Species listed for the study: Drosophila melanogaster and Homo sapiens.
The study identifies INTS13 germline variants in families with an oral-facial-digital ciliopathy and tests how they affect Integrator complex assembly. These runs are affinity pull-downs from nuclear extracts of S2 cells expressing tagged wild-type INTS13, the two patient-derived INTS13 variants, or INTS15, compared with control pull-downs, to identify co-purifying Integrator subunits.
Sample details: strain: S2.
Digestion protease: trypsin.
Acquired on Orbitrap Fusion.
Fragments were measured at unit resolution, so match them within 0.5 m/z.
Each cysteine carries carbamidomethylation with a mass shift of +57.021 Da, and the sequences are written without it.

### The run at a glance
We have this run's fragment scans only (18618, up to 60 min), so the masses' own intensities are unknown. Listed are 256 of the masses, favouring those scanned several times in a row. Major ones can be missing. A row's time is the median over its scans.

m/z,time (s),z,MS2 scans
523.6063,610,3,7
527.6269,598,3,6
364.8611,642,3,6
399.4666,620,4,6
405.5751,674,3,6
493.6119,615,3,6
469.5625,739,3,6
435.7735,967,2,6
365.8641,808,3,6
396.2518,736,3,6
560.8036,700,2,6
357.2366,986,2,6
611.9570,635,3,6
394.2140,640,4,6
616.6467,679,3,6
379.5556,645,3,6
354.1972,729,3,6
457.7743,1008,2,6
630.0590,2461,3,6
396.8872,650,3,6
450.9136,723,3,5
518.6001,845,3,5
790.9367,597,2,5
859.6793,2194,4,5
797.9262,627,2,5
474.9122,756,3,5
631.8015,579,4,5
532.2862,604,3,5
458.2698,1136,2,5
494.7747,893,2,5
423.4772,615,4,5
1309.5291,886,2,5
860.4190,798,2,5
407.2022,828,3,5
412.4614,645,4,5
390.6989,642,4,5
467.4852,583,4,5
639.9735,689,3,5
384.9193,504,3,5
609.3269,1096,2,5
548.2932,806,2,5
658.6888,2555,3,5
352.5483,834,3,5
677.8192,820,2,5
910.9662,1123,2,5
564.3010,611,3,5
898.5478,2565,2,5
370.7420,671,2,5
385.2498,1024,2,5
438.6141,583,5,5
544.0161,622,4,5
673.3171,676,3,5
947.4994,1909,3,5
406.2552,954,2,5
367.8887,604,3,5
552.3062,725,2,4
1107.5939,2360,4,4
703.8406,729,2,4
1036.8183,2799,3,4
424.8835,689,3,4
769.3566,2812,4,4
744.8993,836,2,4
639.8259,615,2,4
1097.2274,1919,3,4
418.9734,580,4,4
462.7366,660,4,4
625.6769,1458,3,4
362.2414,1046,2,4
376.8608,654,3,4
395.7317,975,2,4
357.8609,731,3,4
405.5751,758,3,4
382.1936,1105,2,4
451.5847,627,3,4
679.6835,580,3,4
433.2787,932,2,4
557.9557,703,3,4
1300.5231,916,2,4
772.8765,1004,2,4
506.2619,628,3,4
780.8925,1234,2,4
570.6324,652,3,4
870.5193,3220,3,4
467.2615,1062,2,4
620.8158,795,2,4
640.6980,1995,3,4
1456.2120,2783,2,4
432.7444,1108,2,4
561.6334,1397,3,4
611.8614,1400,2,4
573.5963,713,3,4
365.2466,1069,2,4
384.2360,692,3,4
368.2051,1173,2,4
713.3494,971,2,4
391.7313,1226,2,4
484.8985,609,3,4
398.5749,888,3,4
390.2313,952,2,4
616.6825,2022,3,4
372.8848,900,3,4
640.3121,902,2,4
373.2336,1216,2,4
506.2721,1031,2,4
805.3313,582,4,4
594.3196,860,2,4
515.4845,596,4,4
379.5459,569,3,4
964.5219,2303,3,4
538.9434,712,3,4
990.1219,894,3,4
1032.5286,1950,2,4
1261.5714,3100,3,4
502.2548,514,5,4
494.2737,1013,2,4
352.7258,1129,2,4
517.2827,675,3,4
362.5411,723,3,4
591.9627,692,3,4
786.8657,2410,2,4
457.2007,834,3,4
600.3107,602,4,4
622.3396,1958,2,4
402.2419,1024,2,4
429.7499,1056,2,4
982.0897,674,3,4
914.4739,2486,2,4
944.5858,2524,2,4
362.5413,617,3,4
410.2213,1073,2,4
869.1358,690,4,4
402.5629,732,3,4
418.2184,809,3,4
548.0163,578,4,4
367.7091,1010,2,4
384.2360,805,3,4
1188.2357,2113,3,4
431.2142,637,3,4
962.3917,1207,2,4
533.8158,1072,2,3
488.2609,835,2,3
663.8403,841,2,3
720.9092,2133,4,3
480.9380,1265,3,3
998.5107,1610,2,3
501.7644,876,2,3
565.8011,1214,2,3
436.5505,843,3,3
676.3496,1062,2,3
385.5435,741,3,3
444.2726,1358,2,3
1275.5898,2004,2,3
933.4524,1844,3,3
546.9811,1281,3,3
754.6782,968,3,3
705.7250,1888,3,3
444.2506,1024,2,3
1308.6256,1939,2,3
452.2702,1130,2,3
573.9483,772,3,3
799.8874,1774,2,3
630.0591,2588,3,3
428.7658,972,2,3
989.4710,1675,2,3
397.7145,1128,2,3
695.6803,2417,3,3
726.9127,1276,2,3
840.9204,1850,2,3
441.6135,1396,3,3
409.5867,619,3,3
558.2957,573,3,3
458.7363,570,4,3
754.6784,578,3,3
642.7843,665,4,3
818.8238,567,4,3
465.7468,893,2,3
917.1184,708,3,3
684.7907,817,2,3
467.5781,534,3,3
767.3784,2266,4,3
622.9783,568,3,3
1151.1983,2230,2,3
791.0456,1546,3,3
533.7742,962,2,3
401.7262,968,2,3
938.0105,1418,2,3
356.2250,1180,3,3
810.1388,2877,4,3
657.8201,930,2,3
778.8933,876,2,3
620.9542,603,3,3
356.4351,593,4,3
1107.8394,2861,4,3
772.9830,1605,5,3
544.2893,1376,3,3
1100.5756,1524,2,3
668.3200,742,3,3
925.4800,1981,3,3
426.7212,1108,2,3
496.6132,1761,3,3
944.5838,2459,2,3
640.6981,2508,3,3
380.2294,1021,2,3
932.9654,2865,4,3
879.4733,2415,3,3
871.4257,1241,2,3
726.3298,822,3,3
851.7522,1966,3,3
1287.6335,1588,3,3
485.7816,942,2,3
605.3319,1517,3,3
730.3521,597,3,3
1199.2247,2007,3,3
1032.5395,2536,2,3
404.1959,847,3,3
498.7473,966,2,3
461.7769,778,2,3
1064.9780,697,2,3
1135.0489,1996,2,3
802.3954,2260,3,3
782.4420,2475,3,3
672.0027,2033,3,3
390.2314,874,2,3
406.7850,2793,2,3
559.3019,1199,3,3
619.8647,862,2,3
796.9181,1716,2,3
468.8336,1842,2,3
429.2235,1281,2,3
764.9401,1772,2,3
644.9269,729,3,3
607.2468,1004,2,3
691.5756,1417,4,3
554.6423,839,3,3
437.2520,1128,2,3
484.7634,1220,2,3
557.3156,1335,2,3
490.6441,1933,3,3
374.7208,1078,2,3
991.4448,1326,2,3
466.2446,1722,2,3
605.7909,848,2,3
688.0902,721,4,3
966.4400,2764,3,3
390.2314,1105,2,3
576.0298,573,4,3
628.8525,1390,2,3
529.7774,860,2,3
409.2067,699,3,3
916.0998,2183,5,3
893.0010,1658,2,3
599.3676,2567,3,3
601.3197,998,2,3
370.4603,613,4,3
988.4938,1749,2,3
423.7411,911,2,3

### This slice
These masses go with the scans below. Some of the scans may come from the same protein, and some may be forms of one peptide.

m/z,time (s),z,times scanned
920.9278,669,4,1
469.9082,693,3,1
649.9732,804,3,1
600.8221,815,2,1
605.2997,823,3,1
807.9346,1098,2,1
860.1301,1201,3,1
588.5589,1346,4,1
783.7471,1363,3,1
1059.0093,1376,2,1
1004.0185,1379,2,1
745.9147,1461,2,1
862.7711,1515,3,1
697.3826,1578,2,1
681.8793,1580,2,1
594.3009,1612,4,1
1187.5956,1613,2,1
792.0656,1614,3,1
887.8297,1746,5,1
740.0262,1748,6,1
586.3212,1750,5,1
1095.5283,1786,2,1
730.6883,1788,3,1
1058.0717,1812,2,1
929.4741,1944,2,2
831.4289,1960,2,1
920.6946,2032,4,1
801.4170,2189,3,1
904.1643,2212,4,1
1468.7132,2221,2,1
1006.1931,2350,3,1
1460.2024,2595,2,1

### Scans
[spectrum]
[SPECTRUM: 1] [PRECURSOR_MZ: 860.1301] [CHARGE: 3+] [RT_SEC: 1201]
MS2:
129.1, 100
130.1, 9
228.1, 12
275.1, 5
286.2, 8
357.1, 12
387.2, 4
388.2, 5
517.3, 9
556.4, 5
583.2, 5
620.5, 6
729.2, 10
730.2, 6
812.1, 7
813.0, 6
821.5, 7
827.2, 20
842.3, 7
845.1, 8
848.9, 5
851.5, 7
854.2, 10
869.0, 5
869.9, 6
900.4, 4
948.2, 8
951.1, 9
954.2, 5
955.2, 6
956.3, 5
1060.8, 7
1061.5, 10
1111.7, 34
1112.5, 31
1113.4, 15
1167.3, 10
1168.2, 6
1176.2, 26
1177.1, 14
Marked peaks: 129.1: y1-H2O, 228.1: b2, 275.1: y2, 357.1: b3, 388.2: y3, 517.3: y4, 620.5: b11^2, 729.2: y6, 730.2: y6 isotope, 812.1: y15^2, 827.2: y22^3, 854.2: parent-H2O^3, 951.1: y17^2, 1061.5: y19^2, 1111.7: y20^2, 1167.3: y21-H2O^2 or y21-NH3^2, 1176.2: y21^2
Putative peptide: VKETGYYDILGVKPNATPDELKK
Probability correct: 0.99

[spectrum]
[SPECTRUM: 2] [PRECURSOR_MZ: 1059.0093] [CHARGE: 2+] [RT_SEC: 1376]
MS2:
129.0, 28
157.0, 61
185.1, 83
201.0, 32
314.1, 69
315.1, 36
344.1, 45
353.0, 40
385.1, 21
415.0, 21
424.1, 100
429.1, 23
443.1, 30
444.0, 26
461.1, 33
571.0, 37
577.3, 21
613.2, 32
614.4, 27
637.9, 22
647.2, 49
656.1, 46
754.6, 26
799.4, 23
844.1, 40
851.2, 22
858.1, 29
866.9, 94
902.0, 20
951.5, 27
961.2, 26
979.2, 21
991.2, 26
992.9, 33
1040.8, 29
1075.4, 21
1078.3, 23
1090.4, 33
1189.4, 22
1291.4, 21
Marked peaks: 129.0: y1-H2O, 157.0: a2, 185.1: b2, 314.1: b3, 385.1: b4, 443.1: y4-H2O, 461.1: y4, 613.2: b6, 647.2: y6, 799.4: a8, 866.9: y16^2, 961.2: y9, 1090.4: y10, 1189.4: y11
Putative peptide: AIEAPMDVTVEQDASVQEGK
Probability correct: 0.90

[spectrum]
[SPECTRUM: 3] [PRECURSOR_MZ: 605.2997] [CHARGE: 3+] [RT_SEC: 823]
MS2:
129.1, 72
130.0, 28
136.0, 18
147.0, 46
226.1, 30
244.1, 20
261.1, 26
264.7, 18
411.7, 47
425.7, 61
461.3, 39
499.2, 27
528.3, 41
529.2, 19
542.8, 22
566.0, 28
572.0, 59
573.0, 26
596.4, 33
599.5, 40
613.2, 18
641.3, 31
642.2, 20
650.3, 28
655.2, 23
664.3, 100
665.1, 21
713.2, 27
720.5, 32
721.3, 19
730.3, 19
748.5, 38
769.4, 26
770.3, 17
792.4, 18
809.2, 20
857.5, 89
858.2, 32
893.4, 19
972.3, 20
Marked peaks: 129.1: y1-H2O, 136.0: Y immonium, 147.0: y1, 244.1: y2-NH3 or y4^2, 261.1: y2, 425.7: b7^2, 461.3: b8^2, 542.8: b9^2, 655.2: b11-H2O^2, 664.3: b11^2, 713.2: b6, 730.3: y6, 792.4: y13^2, 893.4: y7
Putative peptide: TENRPDHAYNELLNK
Probability correct: 0.99

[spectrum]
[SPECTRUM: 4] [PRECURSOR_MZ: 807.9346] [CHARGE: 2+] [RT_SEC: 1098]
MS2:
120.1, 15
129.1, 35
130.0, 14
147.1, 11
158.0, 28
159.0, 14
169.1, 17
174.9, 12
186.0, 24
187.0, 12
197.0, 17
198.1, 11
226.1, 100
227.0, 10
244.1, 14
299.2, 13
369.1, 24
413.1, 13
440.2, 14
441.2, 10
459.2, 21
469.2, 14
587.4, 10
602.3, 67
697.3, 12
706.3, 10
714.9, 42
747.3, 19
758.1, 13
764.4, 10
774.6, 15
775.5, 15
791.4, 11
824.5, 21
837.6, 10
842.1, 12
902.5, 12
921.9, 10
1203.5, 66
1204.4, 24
Marked peaks: 158.0: y1-NH3, 169.1: b2-H2O, 174.9: y1, 369.1: y3, 440.2: y4, 602.3: y12^2, 714.9: y14^2, 747.3: y7, 764.4: y15^2, 1203.5: y12, 1204.4: y12 isotope
Putative peptide: SVPQPSGNTPPIAPPR
Probability correct: 0.90

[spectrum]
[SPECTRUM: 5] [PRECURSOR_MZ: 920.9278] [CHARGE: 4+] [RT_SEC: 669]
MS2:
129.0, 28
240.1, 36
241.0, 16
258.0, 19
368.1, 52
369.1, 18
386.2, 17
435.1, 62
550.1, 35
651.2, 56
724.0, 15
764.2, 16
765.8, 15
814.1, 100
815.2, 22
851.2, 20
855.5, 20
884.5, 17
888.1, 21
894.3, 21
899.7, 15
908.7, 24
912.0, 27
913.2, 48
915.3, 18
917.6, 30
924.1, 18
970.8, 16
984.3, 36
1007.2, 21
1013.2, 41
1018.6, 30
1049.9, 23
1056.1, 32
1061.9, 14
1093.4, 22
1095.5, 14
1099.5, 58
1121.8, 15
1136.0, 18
Marked peaks: 129.0: y1-H2O, 240.1: b2-H2O, 258.0: b2, 368.1: b3-H2O, 369.1: b3-H2O isotope, 386.2: b3, 435.1: y5, 550.1: y6, 651.2: y7, 814.1: y8, 815.2: y8 isotope, 899.7: b14^2 or b22^3, 913.2: y9, 984.3: y10, 1018.6: y27^3
Putative peptide: EQQLQQQQQQQQHHHQQFGSSQAVYTN(deam)GSGSK
Probability correct: 0.90

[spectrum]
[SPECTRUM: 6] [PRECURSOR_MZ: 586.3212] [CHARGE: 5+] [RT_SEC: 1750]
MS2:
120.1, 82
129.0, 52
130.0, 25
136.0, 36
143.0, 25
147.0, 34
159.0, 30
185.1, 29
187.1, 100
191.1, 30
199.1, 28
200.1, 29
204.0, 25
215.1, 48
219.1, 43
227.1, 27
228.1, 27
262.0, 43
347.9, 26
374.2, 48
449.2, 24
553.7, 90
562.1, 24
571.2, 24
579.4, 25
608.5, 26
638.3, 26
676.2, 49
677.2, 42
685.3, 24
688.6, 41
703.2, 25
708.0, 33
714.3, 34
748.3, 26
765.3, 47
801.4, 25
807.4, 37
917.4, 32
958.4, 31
Marked peaks: 129.0: y1-H2O, 136.0: Y immonium, 147.0: y1, 200.1: a2, 204.0: y2, 347.9: b6^2, 449.2: b4-NH3, 562.1: b5-NH3 or y5-NH3, 579.4: y5 or b5, 676.2: y6, 748.3: b7-NH3, 765.3: b7, 807.4: y15^2, 917.4: y9
Putative peptide: QVHTLDAVLLSHPDAYHLGALPYLVGK
Probability correct: 0.90

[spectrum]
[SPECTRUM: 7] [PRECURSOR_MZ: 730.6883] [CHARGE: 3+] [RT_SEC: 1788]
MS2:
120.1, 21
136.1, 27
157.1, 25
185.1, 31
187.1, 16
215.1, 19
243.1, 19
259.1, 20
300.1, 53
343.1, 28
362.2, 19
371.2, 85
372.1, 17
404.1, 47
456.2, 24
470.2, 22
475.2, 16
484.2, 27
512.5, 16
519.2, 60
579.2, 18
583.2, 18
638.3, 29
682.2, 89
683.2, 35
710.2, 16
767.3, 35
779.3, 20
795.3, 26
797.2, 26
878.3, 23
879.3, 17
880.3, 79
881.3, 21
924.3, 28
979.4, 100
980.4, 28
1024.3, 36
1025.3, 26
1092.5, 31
Marked peaks: 136.1: Y immonium, 157.1: y1-H2O, 187.1: a2, 215.1: b2, 259.1: y2-NH3, 404.1: y4, 512.5: b9^2, 519.2: y5, 579.2: b5, 682.2: y6, 683.2: y6 isotope, 710.2: b6, 779.3: b7-H2O, 795.3: y7, 797.2: b7, 878.3: b8-H2O, 924.3: y8, 1024.3: b9, 1025.3: b9 isotope
Putative peptide: DVVHQMSVQLEELYN(deam)GATR
Probability correct: 0.99

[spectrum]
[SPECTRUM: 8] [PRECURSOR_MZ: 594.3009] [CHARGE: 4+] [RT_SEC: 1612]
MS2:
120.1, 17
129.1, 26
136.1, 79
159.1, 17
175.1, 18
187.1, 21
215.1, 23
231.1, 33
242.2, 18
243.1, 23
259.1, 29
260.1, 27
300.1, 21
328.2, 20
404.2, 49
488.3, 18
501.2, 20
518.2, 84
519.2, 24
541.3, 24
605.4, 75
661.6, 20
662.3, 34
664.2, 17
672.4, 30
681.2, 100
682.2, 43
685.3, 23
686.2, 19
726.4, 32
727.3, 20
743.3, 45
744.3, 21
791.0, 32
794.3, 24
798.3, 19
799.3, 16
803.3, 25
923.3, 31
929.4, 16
Marked peaks: 136.1: Y immonium, 175.1: y1, 259.1: y2-NH3, 404.2: y4, 501.2: y5-NH3, 518.2: y5, 519.2: y5 isotope, 541.3: b10^2, 605.4: b11^2, 662.3: b12^2, 664.2: y6-NH3, 681.2: y6, 682.2: y6 isotope, 726.4: b13^2, 791.0: b14^2, 794.3: y7, 923.3: y8, 929.4: y16-H2O^2 or b16^2
Putative peptide: GKDVVHQMSVQLEELYNGATR
Probability correct: 0.99

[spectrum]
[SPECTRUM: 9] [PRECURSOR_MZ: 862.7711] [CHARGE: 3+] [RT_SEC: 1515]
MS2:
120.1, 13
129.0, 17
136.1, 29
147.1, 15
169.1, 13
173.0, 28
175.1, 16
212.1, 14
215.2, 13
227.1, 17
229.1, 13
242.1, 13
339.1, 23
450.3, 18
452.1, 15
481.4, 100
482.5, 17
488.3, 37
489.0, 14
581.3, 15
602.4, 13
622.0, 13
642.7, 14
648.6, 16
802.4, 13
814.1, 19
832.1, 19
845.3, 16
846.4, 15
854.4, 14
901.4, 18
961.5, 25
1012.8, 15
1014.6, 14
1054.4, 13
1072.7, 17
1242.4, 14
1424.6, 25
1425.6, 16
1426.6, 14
Marked peaks: nothing assigned
Putative peptide: unassigned

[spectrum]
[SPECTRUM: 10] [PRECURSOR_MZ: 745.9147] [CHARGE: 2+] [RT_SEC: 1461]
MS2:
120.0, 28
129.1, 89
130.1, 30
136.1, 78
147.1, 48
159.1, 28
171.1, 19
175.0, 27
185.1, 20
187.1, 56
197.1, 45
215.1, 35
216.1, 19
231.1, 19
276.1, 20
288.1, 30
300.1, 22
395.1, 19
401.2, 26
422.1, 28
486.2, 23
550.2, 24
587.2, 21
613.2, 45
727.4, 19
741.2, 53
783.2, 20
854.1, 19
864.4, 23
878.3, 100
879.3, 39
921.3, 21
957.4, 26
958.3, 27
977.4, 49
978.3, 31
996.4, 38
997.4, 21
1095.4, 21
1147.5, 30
Marked peaks: 120.0: F immonium, 147.1: y1, 187.1: a2, 215.1: b2, 401.2: b4, 422.1: y3, 486.2: a5, 550.2: y4, 613.2: b6, 878.3: y7, 879.3: y7 isotope, 977.4: y8, 978.3: y8 isotope, 1147.5: y10
Putative peptide: LTEGLVSQLQFQK
Probability correct: 0.99

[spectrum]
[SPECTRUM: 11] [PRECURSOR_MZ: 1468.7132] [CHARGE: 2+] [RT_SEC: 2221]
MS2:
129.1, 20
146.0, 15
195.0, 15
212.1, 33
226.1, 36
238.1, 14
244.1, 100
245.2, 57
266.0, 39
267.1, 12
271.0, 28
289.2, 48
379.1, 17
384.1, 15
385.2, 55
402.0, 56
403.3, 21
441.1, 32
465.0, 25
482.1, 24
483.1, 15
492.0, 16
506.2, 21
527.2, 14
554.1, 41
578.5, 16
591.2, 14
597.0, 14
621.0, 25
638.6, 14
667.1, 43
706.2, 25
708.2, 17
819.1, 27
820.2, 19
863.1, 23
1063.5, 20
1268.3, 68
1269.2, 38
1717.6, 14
Marked peaks: 129.1: y1-H2O, 226.1: y2-H2O, 244.1: y2, 271.0: b2-H2O, 289.2: b2, 384.1: b3-H2O, 385.2: b3-NH3, 402.0: b3, 482.1: b4-NH3, 506.2: y4, 621.0: y5, 667.1: b6, 863.1: y7, 1063.5: y9, 1268.3: y23^2
Putative peptide: QCLPPAPEVDIPIDAEQTVLEDFDPK
Probability correct: 0.90

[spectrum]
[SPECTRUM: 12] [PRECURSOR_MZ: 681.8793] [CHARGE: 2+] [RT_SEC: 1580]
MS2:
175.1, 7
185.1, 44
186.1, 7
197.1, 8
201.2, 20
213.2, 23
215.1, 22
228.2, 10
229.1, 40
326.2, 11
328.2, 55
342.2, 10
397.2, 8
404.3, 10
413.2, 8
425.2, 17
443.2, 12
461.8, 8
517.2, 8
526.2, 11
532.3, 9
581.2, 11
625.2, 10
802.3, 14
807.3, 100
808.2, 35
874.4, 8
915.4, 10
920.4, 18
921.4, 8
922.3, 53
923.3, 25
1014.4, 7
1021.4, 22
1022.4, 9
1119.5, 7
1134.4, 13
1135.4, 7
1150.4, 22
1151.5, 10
Marked peaks: 185.1: a2, 213.2: b2, 328.2: b3, 397.2: y3, 404.3: y7-H2O^2, 413.2: a4 or y7^2, 461.8: y8^2, 526.2: y4, 625.2: y5, 922.3: y8, 923.3: y8 isotope, 1150.4: y10, 1151.5: y10 isotope
Putative peptide: LVDLPTVVESYK
Probability correct: 0.99

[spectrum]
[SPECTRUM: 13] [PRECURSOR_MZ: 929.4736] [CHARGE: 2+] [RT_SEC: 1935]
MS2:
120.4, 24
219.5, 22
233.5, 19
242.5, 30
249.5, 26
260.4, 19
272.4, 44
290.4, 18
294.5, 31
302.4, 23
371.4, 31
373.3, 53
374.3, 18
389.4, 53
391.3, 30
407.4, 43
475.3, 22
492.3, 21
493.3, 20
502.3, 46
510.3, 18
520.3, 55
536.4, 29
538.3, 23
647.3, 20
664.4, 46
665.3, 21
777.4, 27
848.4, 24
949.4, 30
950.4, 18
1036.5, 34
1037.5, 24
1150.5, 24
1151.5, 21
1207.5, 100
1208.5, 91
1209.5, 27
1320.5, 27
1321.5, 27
Marked peaks: nothing assigned
Putative peptide: no confident match

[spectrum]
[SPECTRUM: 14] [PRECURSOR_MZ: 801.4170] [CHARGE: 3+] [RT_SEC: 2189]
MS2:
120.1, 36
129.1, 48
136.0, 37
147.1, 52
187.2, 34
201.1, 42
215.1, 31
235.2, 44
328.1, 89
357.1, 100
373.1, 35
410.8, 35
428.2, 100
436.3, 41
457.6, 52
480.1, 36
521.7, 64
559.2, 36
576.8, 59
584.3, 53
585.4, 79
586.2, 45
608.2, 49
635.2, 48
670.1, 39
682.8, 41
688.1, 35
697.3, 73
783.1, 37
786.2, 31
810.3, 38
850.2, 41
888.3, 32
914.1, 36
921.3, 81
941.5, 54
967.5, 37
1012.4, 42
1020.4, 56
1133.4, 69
Marked peaks: 120.1: F immonium, 129.1: y1-H2O, 147.1: y1, 201.1: b2, 457.6: b8^2, 480.1: y4, 521.7: b9^2, 608.2: y6, 635.2: b11^2, 786.2: b7, 850.2: y8, 921.3: y9, 1020.4: y10, 1133.4: y11
Putative peptide: EAHFTSLQQQVLVALEGAFADK
Probability correct: 0.99

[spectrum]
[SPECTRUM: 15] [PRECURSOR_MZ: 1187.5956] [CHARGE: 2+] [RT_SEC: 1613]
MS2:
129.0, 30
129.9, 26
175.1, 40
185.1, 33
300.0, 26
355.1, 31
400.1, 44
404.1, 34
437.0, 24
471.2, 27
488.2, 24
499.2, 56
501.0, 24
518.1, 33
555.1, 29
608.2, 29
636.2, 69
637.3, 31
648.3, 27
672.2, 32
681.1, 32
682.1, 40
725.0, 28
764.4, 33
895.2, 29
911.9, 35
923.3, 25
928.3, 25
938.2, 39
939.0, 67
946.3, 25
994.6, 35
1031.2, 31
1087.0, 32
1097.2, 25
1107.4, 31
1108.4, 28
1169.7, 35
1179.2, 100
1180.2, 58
The same neutral mass as scan 8, at another charge and at about the same time. Recurring here: scan 8's y1, y4, y5, y6 and y8.
Marked peaks: 175.1: y1, 400.1: b4, 404.1: y4, 471.2: a5, 499.2: b5, 518.1: y5, 608.2: a6, 636.2: b6, 637.3: b6 isotope, 681.1: y6, 764.4: b7, 895.2: b8, 923.3: y8, 938.2: y16^2
Putative peptide: GKDVVHQMSVQLEELYNGATR
Probability correct: 0.98

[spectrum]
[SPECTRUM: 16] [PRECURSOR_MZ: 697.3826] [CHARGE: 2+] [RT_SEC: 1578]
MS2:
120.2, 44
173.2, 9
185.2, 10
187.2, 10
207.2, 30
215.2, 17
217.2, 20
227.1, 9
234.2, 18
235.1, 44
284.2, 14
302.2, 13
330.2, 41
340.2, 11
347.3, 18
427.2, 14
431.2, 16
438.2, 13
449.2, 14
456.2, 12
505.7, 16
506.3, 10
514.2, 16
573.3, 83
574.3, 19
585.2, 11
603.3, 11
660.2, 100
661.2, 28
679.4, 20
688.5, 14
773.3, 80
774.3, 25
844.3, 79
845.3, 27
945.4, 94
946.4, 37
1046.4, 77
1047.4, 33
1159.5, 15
Marked peaks: 234.2: y2, 235.1: b2, 347.3: y3, 431.2: b4-H2O, 449.2: b4, 573.3: y5, 574.3: y5 isotope, 603.3: b6-H2O, 660.2: y6, 661.2: y6 isotope, 688.5: parent-H2O^2, 773.3: y7, 774.3: y7 isotope, 844.3: y8, 845.3: y8 isotope, 945.4: y9, 946.4: y9 isotope, 1046.4: y10, 1159.5: y11
Putative peptide: FSLTTAISPELSK
Probability correct: 0.99

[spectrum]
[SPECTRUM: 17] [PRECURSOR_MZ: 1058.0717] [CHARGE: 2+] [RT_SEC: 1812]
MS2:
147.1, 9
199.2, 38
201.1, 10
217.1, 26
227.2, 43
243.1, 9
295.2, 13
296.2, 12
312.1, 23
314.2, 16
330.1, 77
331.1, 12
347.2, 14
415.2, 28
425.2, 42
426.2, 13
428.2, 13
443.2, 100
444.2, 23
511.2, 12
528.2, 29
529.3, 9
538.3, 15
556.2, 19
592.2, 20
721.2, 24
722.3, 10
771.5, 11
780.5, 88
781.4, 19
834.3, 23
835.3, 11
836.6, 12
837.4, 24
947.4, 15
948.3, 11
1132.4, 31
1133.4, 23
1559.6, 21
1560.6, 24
Marked peaks: 147.1: y1, 199.2: a2, 227.2: b2, 243.1: y2-NH3, 314.2: b3, 330.1: y3-NH3, 347.2: y3, 415.2: a4, 425.2: b4-H2O, 426.2: b4-H2O isotope, 443.2: b4, 444.2: b4 isotope, 528.2: a5, 538.3: b5-H2O or y9^2, 556.2: b5, 592.2: y5, 721.2: y6, 722.3: y6 isotope, 771.5: y14-H2O^2, 780.5: y14^2, 834.3: y7, 835.3: y7 isotope, 837.4: b8-H2O, 947.4: y8, 948.3: y8 isotope, 1132.4: y10, 1133.4: y10 isotope, 1559.6: y14, 1560.6: y14 isotope
Putative peptide: ILSELPTTQGQLLENMSLK
Probability correct: 0.99

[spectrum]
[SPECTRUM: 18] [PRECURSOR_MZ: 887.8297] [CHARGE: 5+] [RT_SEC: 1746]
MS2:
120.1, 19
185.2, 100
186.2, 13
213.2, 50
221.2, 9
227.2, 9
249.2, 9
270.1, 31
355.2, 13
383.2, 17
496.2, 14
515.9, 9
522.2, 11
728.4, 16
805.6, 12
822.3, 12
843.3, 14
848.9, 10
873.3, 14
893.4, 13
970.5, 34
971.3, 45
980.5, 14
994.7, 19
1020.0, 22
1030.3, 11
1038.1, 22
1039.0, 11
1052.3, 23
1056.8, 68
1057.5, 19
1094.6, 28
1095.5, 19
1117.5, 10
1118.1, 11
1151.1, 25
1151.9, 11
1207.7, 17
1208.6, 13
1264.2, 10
Marked peaks: 120.1: F immonium, 185.2: a2, 213.2: b2, 383.2: y6^2, 515.9: y9^2, 522.2: y4, 805.6: y21^3, 822.3: y7, 843.3: y22^3, 893.4: y8, 970.5: y26^3, 980.5: y17^2, 1030.3: y9, 1038.1: y18^2, 1057.5: a10 or b29-H2O^3, 1094.6: y19^2, 1151.1: y20^2, 1207.7: y21^2, 1264.2: y22^2
Putative peptide: IVFTGEGDHEPESQPGDIIILLDEKEHSTFAHAGQDLMMK
Probability correct: 0.90

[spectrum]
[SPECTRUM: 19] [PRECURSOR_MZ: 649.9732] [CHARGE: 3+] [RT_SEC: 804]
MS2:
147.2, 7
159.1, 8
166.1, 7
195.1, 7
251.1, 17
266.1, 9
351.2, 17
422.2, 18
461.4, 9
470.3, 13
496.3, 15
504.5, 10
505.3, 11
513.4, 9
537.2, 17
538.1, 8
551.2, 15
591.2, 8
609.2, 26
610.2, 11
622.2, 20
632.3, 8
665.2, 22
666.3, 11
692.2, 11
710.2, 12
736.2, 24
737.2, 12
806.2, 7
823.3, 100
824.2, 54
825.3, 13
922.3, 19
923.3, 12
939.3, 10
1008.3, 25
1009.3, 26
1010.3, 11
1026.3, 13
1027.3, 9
Marked peaks: nothing assigned
Putative peptide: unidentified

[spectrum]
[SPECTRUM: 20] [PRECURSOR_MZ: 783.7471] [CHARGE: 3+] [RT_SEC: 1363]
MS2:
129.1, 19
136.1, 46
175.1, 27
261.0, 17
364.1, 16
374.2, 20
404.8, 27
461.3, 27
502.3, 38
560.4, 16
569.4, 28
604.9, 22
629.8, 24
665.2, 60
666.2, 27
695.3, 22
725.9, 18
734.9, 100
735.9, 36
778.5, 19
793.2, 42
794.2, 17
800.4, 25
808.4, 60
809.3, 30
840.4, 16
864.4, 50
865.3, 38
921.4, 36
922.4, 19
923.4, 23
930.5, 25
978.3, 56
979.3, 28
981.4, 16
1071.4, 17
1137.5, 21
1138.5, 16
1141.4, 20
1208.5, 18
Marked peaks: 136.1: Y immonium, 175.1: y1, 374.2: y3, 404.8: b7^2, 461.3: b8^2, 502.3: y4, 560.4: b10-H2O^2, 569.4: b10^2, 604.9: b11^2, 665.2: y5, 666.2: y5 isotope, 695.3: b6, 793.2: y6, 794.2: y6 isotope, 808.4: b7, 809.3: b7 isotope, 864.4: y7, 921.4: b8, 922.4: b8 isotope, 978.3: y8, 979.3: y8 isotope, 1137.5: b10, 1138.5: b10 isotope, 1141.4: y9, 1208.5: b11
Putative peptide: LQRPSLLITDAYNAQYQQAR
Probability correct: 0.99

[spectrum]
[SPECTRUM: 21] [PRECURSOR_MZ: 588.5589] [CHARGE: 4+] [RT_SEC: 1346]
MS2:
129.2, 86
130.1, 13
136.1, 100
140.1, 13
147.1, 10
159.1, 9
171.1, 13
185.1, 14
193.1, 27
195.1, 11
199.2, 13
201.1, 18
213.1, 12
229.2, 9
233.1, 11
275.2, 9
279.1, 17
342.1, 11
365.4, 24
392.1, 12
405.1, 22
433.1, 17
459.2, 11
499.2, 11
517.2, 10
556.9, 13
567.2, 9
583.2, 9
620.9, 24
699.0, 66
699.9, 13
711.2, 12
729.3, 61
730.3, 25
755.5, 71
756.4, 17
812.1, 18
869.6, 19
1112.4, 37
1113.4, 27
Against scan 1, the neutral mass is about 227.16 Da lighter. Recurring here: scan 1's y2, y4 and y6. Moved by the same mass, divided by the ion's charge: scan 1's y15^2 to 699.0 (y13^2 here).
Marked peaks: 136.1: Y immonium, 147.1: y1, 213.1: b2-H2O, 275.2: y2, 433.1: b4-H2O, 499.2: y4-H2O, 517.2: y4, 556.9: y10^2, 620.9: y11^2, 699.0: y13^2, 711.2: b6-H2O or y6-H2O, 729.3: y6, 730.3: y6 isotope, 755.5: y14^2, 812.1: y15^2 or b15^2, 869.6: y16^2, 1112.4: y10, 1113.4: y10 isotope
Putative peptide: ETGYYDILGVKPNATPDELKK
Probability correct: 0.99

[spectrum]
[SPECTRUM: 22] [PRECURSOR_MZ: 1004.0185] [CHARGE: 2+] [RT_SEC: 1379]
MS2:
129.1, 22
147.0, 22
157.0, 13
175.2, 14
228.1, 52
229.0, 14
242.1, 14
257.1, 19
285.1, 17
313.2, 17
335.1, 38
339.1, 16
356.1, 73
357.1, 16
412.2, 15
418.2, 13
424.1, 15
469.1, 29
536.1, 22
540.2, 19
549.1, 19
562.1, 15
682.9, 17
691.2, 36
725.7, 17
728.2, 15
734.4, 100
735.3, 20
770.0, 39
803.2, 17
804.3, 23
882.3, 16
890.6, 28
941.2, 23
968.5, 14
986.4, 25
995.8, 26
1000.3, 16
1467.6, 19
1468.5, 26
Marked peaks: 157.0: y1-H2O, 175.2: y1, 228.1: b2, 335.1: y2, 339.1: b3-NH3, 356.1: b3, 357.1: b3 isotope, 469.1: b4, 540.2: b5, 562.1: y4, 691.2: y5, 734.4: y12^2, 770.0: y13^2, 804.3: y6, 890.6: y15^2, 941.2: y7, 1467.6: y12
Putative peptide: VQQIAPGIMQHIEQVCR
Probability correct: 0.99

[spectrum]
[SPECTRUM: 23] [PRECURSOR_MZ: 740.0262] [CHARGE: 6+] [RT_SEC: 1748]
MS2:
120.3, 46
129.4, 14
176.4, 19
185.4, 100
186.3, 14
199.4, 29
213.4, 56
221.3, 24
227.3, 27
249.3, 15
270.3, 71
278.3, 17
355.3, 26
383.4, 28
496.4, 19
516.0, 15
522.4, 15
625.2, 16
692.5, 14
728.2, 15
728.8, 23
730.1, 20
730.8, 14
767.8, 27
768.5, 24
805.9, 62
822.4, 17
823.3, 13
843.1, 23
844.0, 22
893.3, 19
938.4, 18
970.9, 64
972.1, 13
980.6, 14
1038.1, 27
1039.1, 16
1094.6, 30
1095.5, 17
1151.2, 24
Same neutral mass as scan 18, in a different charge state and at about the same time. Shared peaks include scan 18's y8, y9^2, y17^2, y18^2, y19^2, y20^2, y21^3 and y26^3.
Marked peaks: 120.3: F immonium, 185.4: a2, 213.4: b2, 278.3: y2, 383.4: y6^2, 516.0: y9^2, 522.4: y4, 767.8: y20^3, 805.9: y21^3, 822.4: y7, 893.3: y8, 938.4: b9-H2O or y25^3, 970.9: y26^3, 980.6: y17^2, 1038.1: y18^2, 1094.6: y19^2, 1151.2: y20^2
Putative peptide: IVFTGEGDHEPESQPGDIIILLDEKEHSTFAHAGQDLMMK
Probability correct: 0.90

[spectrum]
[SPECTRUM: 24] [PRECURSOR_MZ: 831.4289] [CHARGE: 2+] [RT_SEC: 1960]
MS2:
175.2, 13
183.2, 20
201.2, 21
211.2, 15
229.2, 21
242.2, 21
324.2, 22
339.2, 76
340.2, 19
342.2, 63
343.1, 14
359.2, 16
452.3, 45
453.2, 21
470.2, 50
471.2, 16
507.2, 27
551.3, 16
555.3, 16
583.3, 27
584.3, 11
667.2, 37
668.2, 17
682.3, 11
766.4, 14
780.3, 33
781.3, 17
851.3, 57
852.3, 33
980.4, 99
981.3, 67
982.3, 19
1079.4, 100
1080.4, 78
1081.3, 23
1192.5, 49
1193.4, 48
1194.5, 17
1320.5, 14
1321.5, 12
Marked peaks: 175.2: y1, 201.2: a2, 229.2: b2, 324.2: b3-H2O, 342.2: b3, 470.2: b4, 471.2: b4 isotope, 507.2: y4, 555.3: a5, 583.3: b5, 584.3: b5 isotope, 667.2: y5, 668.2: y5 isotope, 682.3: b6, 766.4: y13^2, 780.3: y6, 781.3: y6 isotope, 851.3: y7, 852.3: y7 isotope, 980.4: y8, 981.3: y8 isotope, 1079.4: y9, 1080.4: y9 isotope, 1192.5: y10, 1320.5: y11, 1321.5: y11 isotope
Putative peptide: MPLQLVEALCGFQR
Probability correct: 0.99

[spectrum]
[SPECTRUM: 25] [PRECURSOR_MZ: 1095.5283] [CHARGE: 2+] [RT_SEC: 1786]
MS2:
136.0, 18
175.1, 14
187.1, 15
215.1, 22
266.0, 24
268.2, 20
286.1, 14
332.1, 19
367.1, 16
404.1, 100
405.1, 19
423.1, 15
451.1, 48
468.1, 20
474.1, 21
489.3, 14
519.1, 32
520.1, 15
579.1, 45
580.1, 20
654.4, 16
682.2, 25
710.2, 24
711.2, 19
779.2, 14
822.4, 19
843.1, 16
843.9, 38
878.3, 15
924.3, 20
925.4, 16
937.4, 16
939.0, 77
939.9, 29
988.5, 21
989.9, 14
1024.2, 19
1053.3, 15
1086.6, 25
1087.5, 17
Same neutral mass as scan 7, at another charge and at about the same time. Shared peaks include that scan's b2, b5, b6, b9, y4, y5, y6 and y8.
Marked peaks: 136.0: Y immonium, 175.1: y1, 187.1: a2, 215.1: b2, 286.1: a3, 404.1: y4, 405.1: y4 isotope, 423.1: a4, 451.1: b4, 519.1: y5, 520.1: y5 isotope, 579.1: b5, 580.1: b5 isotope, 682.2: y6, 710.2: b6, 779.2: b7-H2O, 878.3: b8-H2O, 924.3: y8, 939.0: y16^2, 988.5: y17^2, 1024.2: b9, 1053.3: y9, 1086.6: parent-H2O^2
Putative peptide: DVVHQMSVQLEELYN(deam)GATR
Probability correct: 0.95

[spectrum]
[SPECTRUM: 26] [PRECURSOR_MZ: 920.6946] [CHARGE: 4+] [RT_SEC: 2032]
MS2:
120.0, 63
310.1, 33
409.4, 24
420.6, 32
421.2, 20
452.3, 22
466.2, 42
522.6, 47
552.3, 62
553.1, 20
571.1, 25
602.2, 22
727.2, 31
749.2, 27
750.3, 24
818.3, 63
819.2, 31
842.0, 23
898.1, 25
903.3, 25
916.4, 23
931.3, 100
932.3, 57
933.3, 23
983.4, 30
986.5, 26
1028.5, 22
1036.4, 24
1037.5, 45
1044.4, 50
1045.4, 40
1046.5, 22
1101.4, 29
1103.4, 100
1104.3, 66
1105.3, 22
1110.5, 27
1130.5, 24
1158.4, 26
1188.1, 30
Marked peaks: 120.0: F immonium, 310.1: y2, 409.4: b7^2, 466.2: b8^2, 522.6: b9^2, 552.3: y9^2, 571.1: b5, 602.2: y4, 749.2: y5, 818.3: b7, 819.2: b7 isotope, 903.3: a8, 916.4: parent-H2O^4, 931.3: b8, 932.3: b8 isotope, 1028.5: y18-H2O^2, 1036.4: b20^2, 1037.5: y18^2, 1044.4: b9, 1045.4: b9 isotope, 1101.4: b10, 1103.4: y9, 1104.3: y9 isotope, 1110.5: b21^2, 1130.5: y20^2, 1158.4: b11, 1188.1: y21^2
Putative peptide: RPFGISCLIGGFDADGSAHLFQTEPSGIFYEYK
Probability correct: 0.90

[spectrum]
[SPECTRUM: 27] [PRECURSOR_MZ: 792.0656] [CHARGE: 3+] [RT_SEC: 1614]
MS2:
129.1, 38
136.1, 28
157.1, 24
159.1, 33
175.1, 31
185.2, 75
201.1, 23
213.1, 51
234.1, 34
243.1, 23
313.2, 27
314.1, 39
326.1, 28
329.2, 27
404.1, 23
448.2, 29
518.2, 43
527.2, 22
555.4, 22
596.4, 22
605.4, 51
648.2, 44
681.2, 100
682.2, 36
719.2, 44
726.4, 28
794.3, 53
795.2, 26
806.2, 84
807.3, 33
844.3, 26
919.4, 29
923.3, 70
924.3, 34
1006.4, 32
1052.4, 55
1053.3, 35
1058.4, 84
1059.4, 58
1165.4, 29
The same neutral mass as scan 8, at another charge and at about the same time. Recurring here: that scan's b11^2, b13^2, y1, y4, y5, y6, y7 and y8.
Marked peaks: 136.1: Y immonium, 157.1: y1-H2O, 175.1: y1, 201.1: b4^2, 329.2: y3-H2O, 404.1: y4, 448.2: b8^2, 518.2: y5, 596.4: b11-H2O^2, 605.4: b11^2, 681.2: y6, 682.2: y6 isotope, 726.4: b13^2, 794.3: y7, 795.2: y7 isotope, 806.2: y14^2, 923.3: y8, 924.3: y8 isotope, 1052.4: y9, 1053.3: y9 isotope, 1165.4: y10
Putative peptide: GKDVVHQMSVQLEELYNGATR
Probability correct: 0.98

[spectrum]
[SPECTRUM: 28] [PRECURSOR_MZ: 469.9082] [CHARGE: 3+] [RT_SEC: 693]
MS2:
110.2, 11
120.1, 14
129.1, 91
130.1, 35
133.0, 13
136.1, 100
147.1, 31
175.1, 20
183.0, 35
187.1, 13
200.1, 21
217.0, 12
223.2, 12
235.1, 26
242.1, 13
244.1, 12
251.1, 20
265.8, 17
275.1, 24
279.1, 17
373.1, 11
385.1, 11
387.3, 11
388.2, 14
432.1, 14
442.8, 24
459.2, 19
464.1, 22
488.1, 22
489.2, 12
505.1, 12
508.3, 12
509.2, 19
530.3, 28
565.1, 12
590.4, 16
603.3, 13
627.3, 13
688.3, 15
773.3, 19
Marked peaks: 129.1: y1-H2O, 136.1: Y immonium, 147.1: y1, 200.1: a2, 265.8: y5^2, 275.1: y2, 373.1: b3-H2O, 387.3: y8^2, 388.2: y3, 442.8: y9-H2O^2, 459.2: y4, 464.1: parent-H2O^3, 488.1: b4-H2O, 509.2: y10^2, 530.3: y5, 773.3: y8
Putative peptide: QVYDEGGEAAIKK
Probability correct: 0.99

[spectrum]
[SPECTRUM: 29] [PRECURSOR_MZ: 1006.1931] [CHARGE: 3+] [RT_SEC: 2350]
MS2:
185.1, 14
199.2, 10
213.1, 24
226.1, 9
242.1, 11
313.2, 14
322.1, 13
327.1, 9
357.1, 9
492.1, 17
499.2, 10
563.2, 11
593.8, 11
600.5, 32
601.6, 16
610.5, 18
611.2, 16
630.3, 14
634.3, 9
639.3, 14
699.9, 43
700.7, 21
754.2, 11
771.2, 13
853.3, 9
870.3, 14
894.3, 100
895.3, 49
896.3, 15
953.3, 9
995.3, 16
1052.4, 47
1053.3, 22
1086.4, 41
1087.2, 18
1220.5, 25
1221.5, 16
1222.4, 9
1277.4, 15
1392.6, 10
Marked peaks: 213.1: b2, 322.1: y2, 492.1: y4, 563.2: y5, 600.5: b11^2, 611.2: y12^2, 634.3: y6, 639.3: y13^2, 699.9: b13^2, 754.2: b7-NH3, 771.2: b7, 853.3: b8-NH3, 870.3: b8, 894.3: y8, 895.3: y8 isotope, 953.3: b9-H2O, 995.3: y9, 1052.4: y10, 1053.3: y10 isotope, 1086.4: b10, 1087.2: b10 isotope, 1220.5: y12, 1221.5: y12 isotope, 1277.4: y13, 1392.6: y14
Putative peptide: VLINESDVTDIQALIDGPAGTPYAAGIFR
Probability correct: 0.99

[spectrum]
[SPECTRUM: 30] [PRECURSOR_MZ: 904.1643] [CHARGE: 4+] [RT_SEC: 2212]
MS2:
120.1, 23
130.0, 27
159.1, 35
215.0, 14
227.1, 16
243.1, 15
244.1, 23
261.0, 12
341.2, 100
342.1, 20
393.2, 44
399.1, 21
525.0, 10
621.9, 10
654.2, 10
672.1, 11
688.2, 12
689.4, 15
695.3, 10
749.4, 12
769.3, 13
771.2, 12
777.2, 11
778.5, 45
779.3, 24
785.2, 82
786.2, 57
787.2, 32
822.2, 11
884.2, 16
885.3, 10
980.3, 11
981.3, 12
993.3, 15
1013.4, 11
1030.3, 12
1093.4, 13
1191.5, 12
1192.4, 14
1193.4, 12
Marked peaks: 120.1: F immonium, 130.0: y1-NH3, 159.1: W immonium, 215.0: a2 or b4^2, 227.1: y2-NH3, 243.1: b2, 244.1: y2, 341.2: y3, 393.2: y7^2, 688.2: y6, 778.5: y15^2, 785.2: y7, 822.2: y16^2, 884.2: y8, 885.3: y8 isotope, 980.3: b9, 1013.4: y9, 1030.3: b18^2, 1093.4: b10, 1192.4: b11, 1193.4: b11 isotope
Putative peptide: IEDADVTHVLVEGFMEWSPEGDGSEVPSMEPPK
Probability correct: 0.90

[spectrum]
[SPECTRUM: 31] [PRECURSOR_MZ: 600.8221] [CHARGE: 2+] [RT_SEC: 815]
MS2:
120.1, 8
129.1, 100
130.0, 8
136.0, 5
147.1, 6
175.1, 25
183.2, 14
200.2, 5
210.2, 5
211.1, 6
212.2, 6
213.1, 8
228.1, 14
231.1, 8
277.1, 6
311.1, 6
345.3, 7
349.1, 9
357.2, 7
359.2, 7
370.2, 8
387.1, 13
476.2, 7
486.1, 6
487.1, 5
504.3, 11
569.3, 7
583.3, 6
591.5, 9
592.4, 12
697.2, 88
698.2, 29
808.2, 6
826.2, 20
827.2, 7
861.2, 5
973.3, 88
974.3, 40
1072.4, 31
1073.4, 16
Marked peaks: 120.1: F immonium, 175.1: y1, 200.2: a2, 210.2: b2-H2O, 211.1: b2-NH3, 228.1: b2, 349.1: y6^2, 357.2: b3-H2O, 370.2: y3-NH3, 387.1: y3, 476.2: a4, 504.3: b4, 591.5: parent-H2O^2, 697.2: y6, 808.2: y7-H2O, 826.2: y7, 827.2: y7 isotope, 973.3: y8, 974.3: y8 isotope, 1072.4: y9, 1073.4: y9 isotope
Putative peptide: KVFEPNVPDR
Probability correct: 0.99

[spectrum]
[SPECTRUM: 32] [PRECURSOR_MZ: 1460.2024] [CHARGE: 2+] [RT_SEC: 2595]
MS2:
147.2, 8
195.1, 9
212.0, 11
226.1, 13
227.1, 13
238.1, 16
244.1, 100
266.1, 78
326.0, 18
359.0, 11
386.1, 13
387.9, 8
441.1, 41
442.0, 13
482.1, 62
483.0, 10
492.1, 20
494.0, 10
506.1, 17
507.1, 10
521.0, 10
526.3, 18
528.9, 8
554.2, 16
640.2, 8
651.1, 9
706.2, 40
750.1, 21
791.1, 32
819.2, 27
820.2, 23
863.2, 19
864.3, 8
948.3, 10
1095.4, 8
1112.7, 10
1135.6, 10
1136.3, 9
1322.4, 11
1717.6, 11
Relative to scan 11, the neutral mass is about 17.02 Da lighter. Recurring here: scan 11's y2, y4 and y7.
Marked peaks: 147.2: y1, 226.1: y2-H2O, 227.1: y2-NH3, 244.1: y2, 359.0: y3, 482.1: b4, 483.0: b4 isotope, 506.1: y4, 750.1: y6, 863.2: y7, 864.3: y7 isotope, 1135.6: y20^2
Putative peptide: (pyro)-QCLPPAPEVDIPIDAEQTVLEDFDPK
Probability correct: 0.90

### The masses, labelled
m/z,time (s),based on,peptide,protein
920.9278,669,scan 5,EQQLQQQQQQQQHHHQQFGSSQAVYTN(deam)GSGSK,CHES-1-like
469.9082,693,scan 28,QVYDEGGEAAIKK,Droj2
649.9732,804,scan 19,unknown,-
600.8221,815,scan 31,KVFEPNVPDR,IntS10
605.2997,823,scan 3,TENRPDHAYNELLNK,Sym
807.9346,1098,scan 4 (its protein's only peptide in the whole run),SVPQPSGNTPPIAPPR,tub (rests on one peptide)
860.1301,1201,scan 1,VKETGYYDILGVKPNATPDELKK,Droj2
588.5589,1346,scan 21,ETGYYDILGVKPNATPDELKK,Droj2
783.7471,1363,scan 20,LQRPSLLITDAYNAQYQQAR,Cpsf100
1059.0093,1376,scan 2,AIEAPMDVTVEQDASVQEGK,Cpsf100
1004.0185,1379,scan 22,VQQIAPGIMQHIEQVCR,Droj2
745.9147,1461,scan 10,LTEGLVSQLQFQK,Cpsf100
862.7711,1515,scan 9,unknown,-
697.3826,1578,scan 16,FSLTTAISPELSK,IntS10
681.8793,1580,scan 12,LVDLPTVVESYK,Taf7
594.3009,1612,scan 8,GKDVVHQMSVQLEELYNGATR,Droj2
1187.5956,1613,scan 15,GKDVVHQMSVQLEELYNGATR,Droj2
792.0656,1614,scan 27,GKDVVHQMSVQLEELYNGATR,Droj2
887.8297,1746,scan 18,IVFTGEGDHEPESQPGDIIILLDEKEHSTFAHAGQDLMMK,Droj2
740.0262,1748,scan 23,IVFTGEGDHEPESQPGDIIILLDEKEHSTFAHAGQDLMMK,Droj2
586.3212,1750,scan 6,QVHTLDAVLLSHPDAYHLGALPYLVGK,Cpsf100
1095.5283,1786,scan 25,DVVHQMSVQLEELYN(deam)GATR,Droj2
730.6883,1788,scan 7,DVVHQMSVQLEELYN(deam)GATR,Droj2
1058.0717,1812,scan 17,ILSELPTTQGQLLENMSLK,IntS10
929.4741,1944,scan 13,unknown,-
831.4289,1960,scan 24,MPLQLVEALCGFQR,Droj2
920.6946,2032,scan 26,RPFGISCLIGGFDADGSAHLFQTEPSGIFYEYK,Prosalpha4
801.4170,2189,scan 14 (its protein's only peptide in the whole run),EAHFTSLQQQVLVALEGAFADK,CG4622 (rests on one peptide)
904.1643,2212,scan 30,IEDADVTHVLVEGFMEWSPEGDGSEVPSMEPPK,IntS10
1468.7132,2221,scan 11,QCLPPAPEVDIPIDAEQTVLEDFDPK,Droj2
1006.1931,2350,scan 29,VLINESDVTDIQALIDGPAGTPYAAGIFR,CG8188
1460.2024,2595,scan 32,(pyro)-QCLPPAPEVDIPIDAEQTVLEDFDPK,Droj2

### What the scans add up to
- Scans 1, 7, 8, 11, 15, 18, 21, 22, 23, 24, 25, 27, 28 and 32: 9 peptides of DnaJ-like-2, isoform A (Droj2, Q9VFV9). These scans cover residues 2-24, 62-74, 110-130, 168-184, 228-281 and 348-373 of its 403 residues.
- Scans 2, 6, 10 and 20: 4 peptides of Probable cleavage and polyadenylation specificity factor subunit 2 (Cpsf100, Q9V3D6). These scans cover residues 51-77, 192-211, 619-631 and 650-669 of its 756 residues.
- Scans 16, 17, 30 and 31: 4 peptides of Integrator complex subunit 10 (IntS10, Q9VZM7). These scans cover residues 289-334, 425-443 and 473-482 of its 631 residues.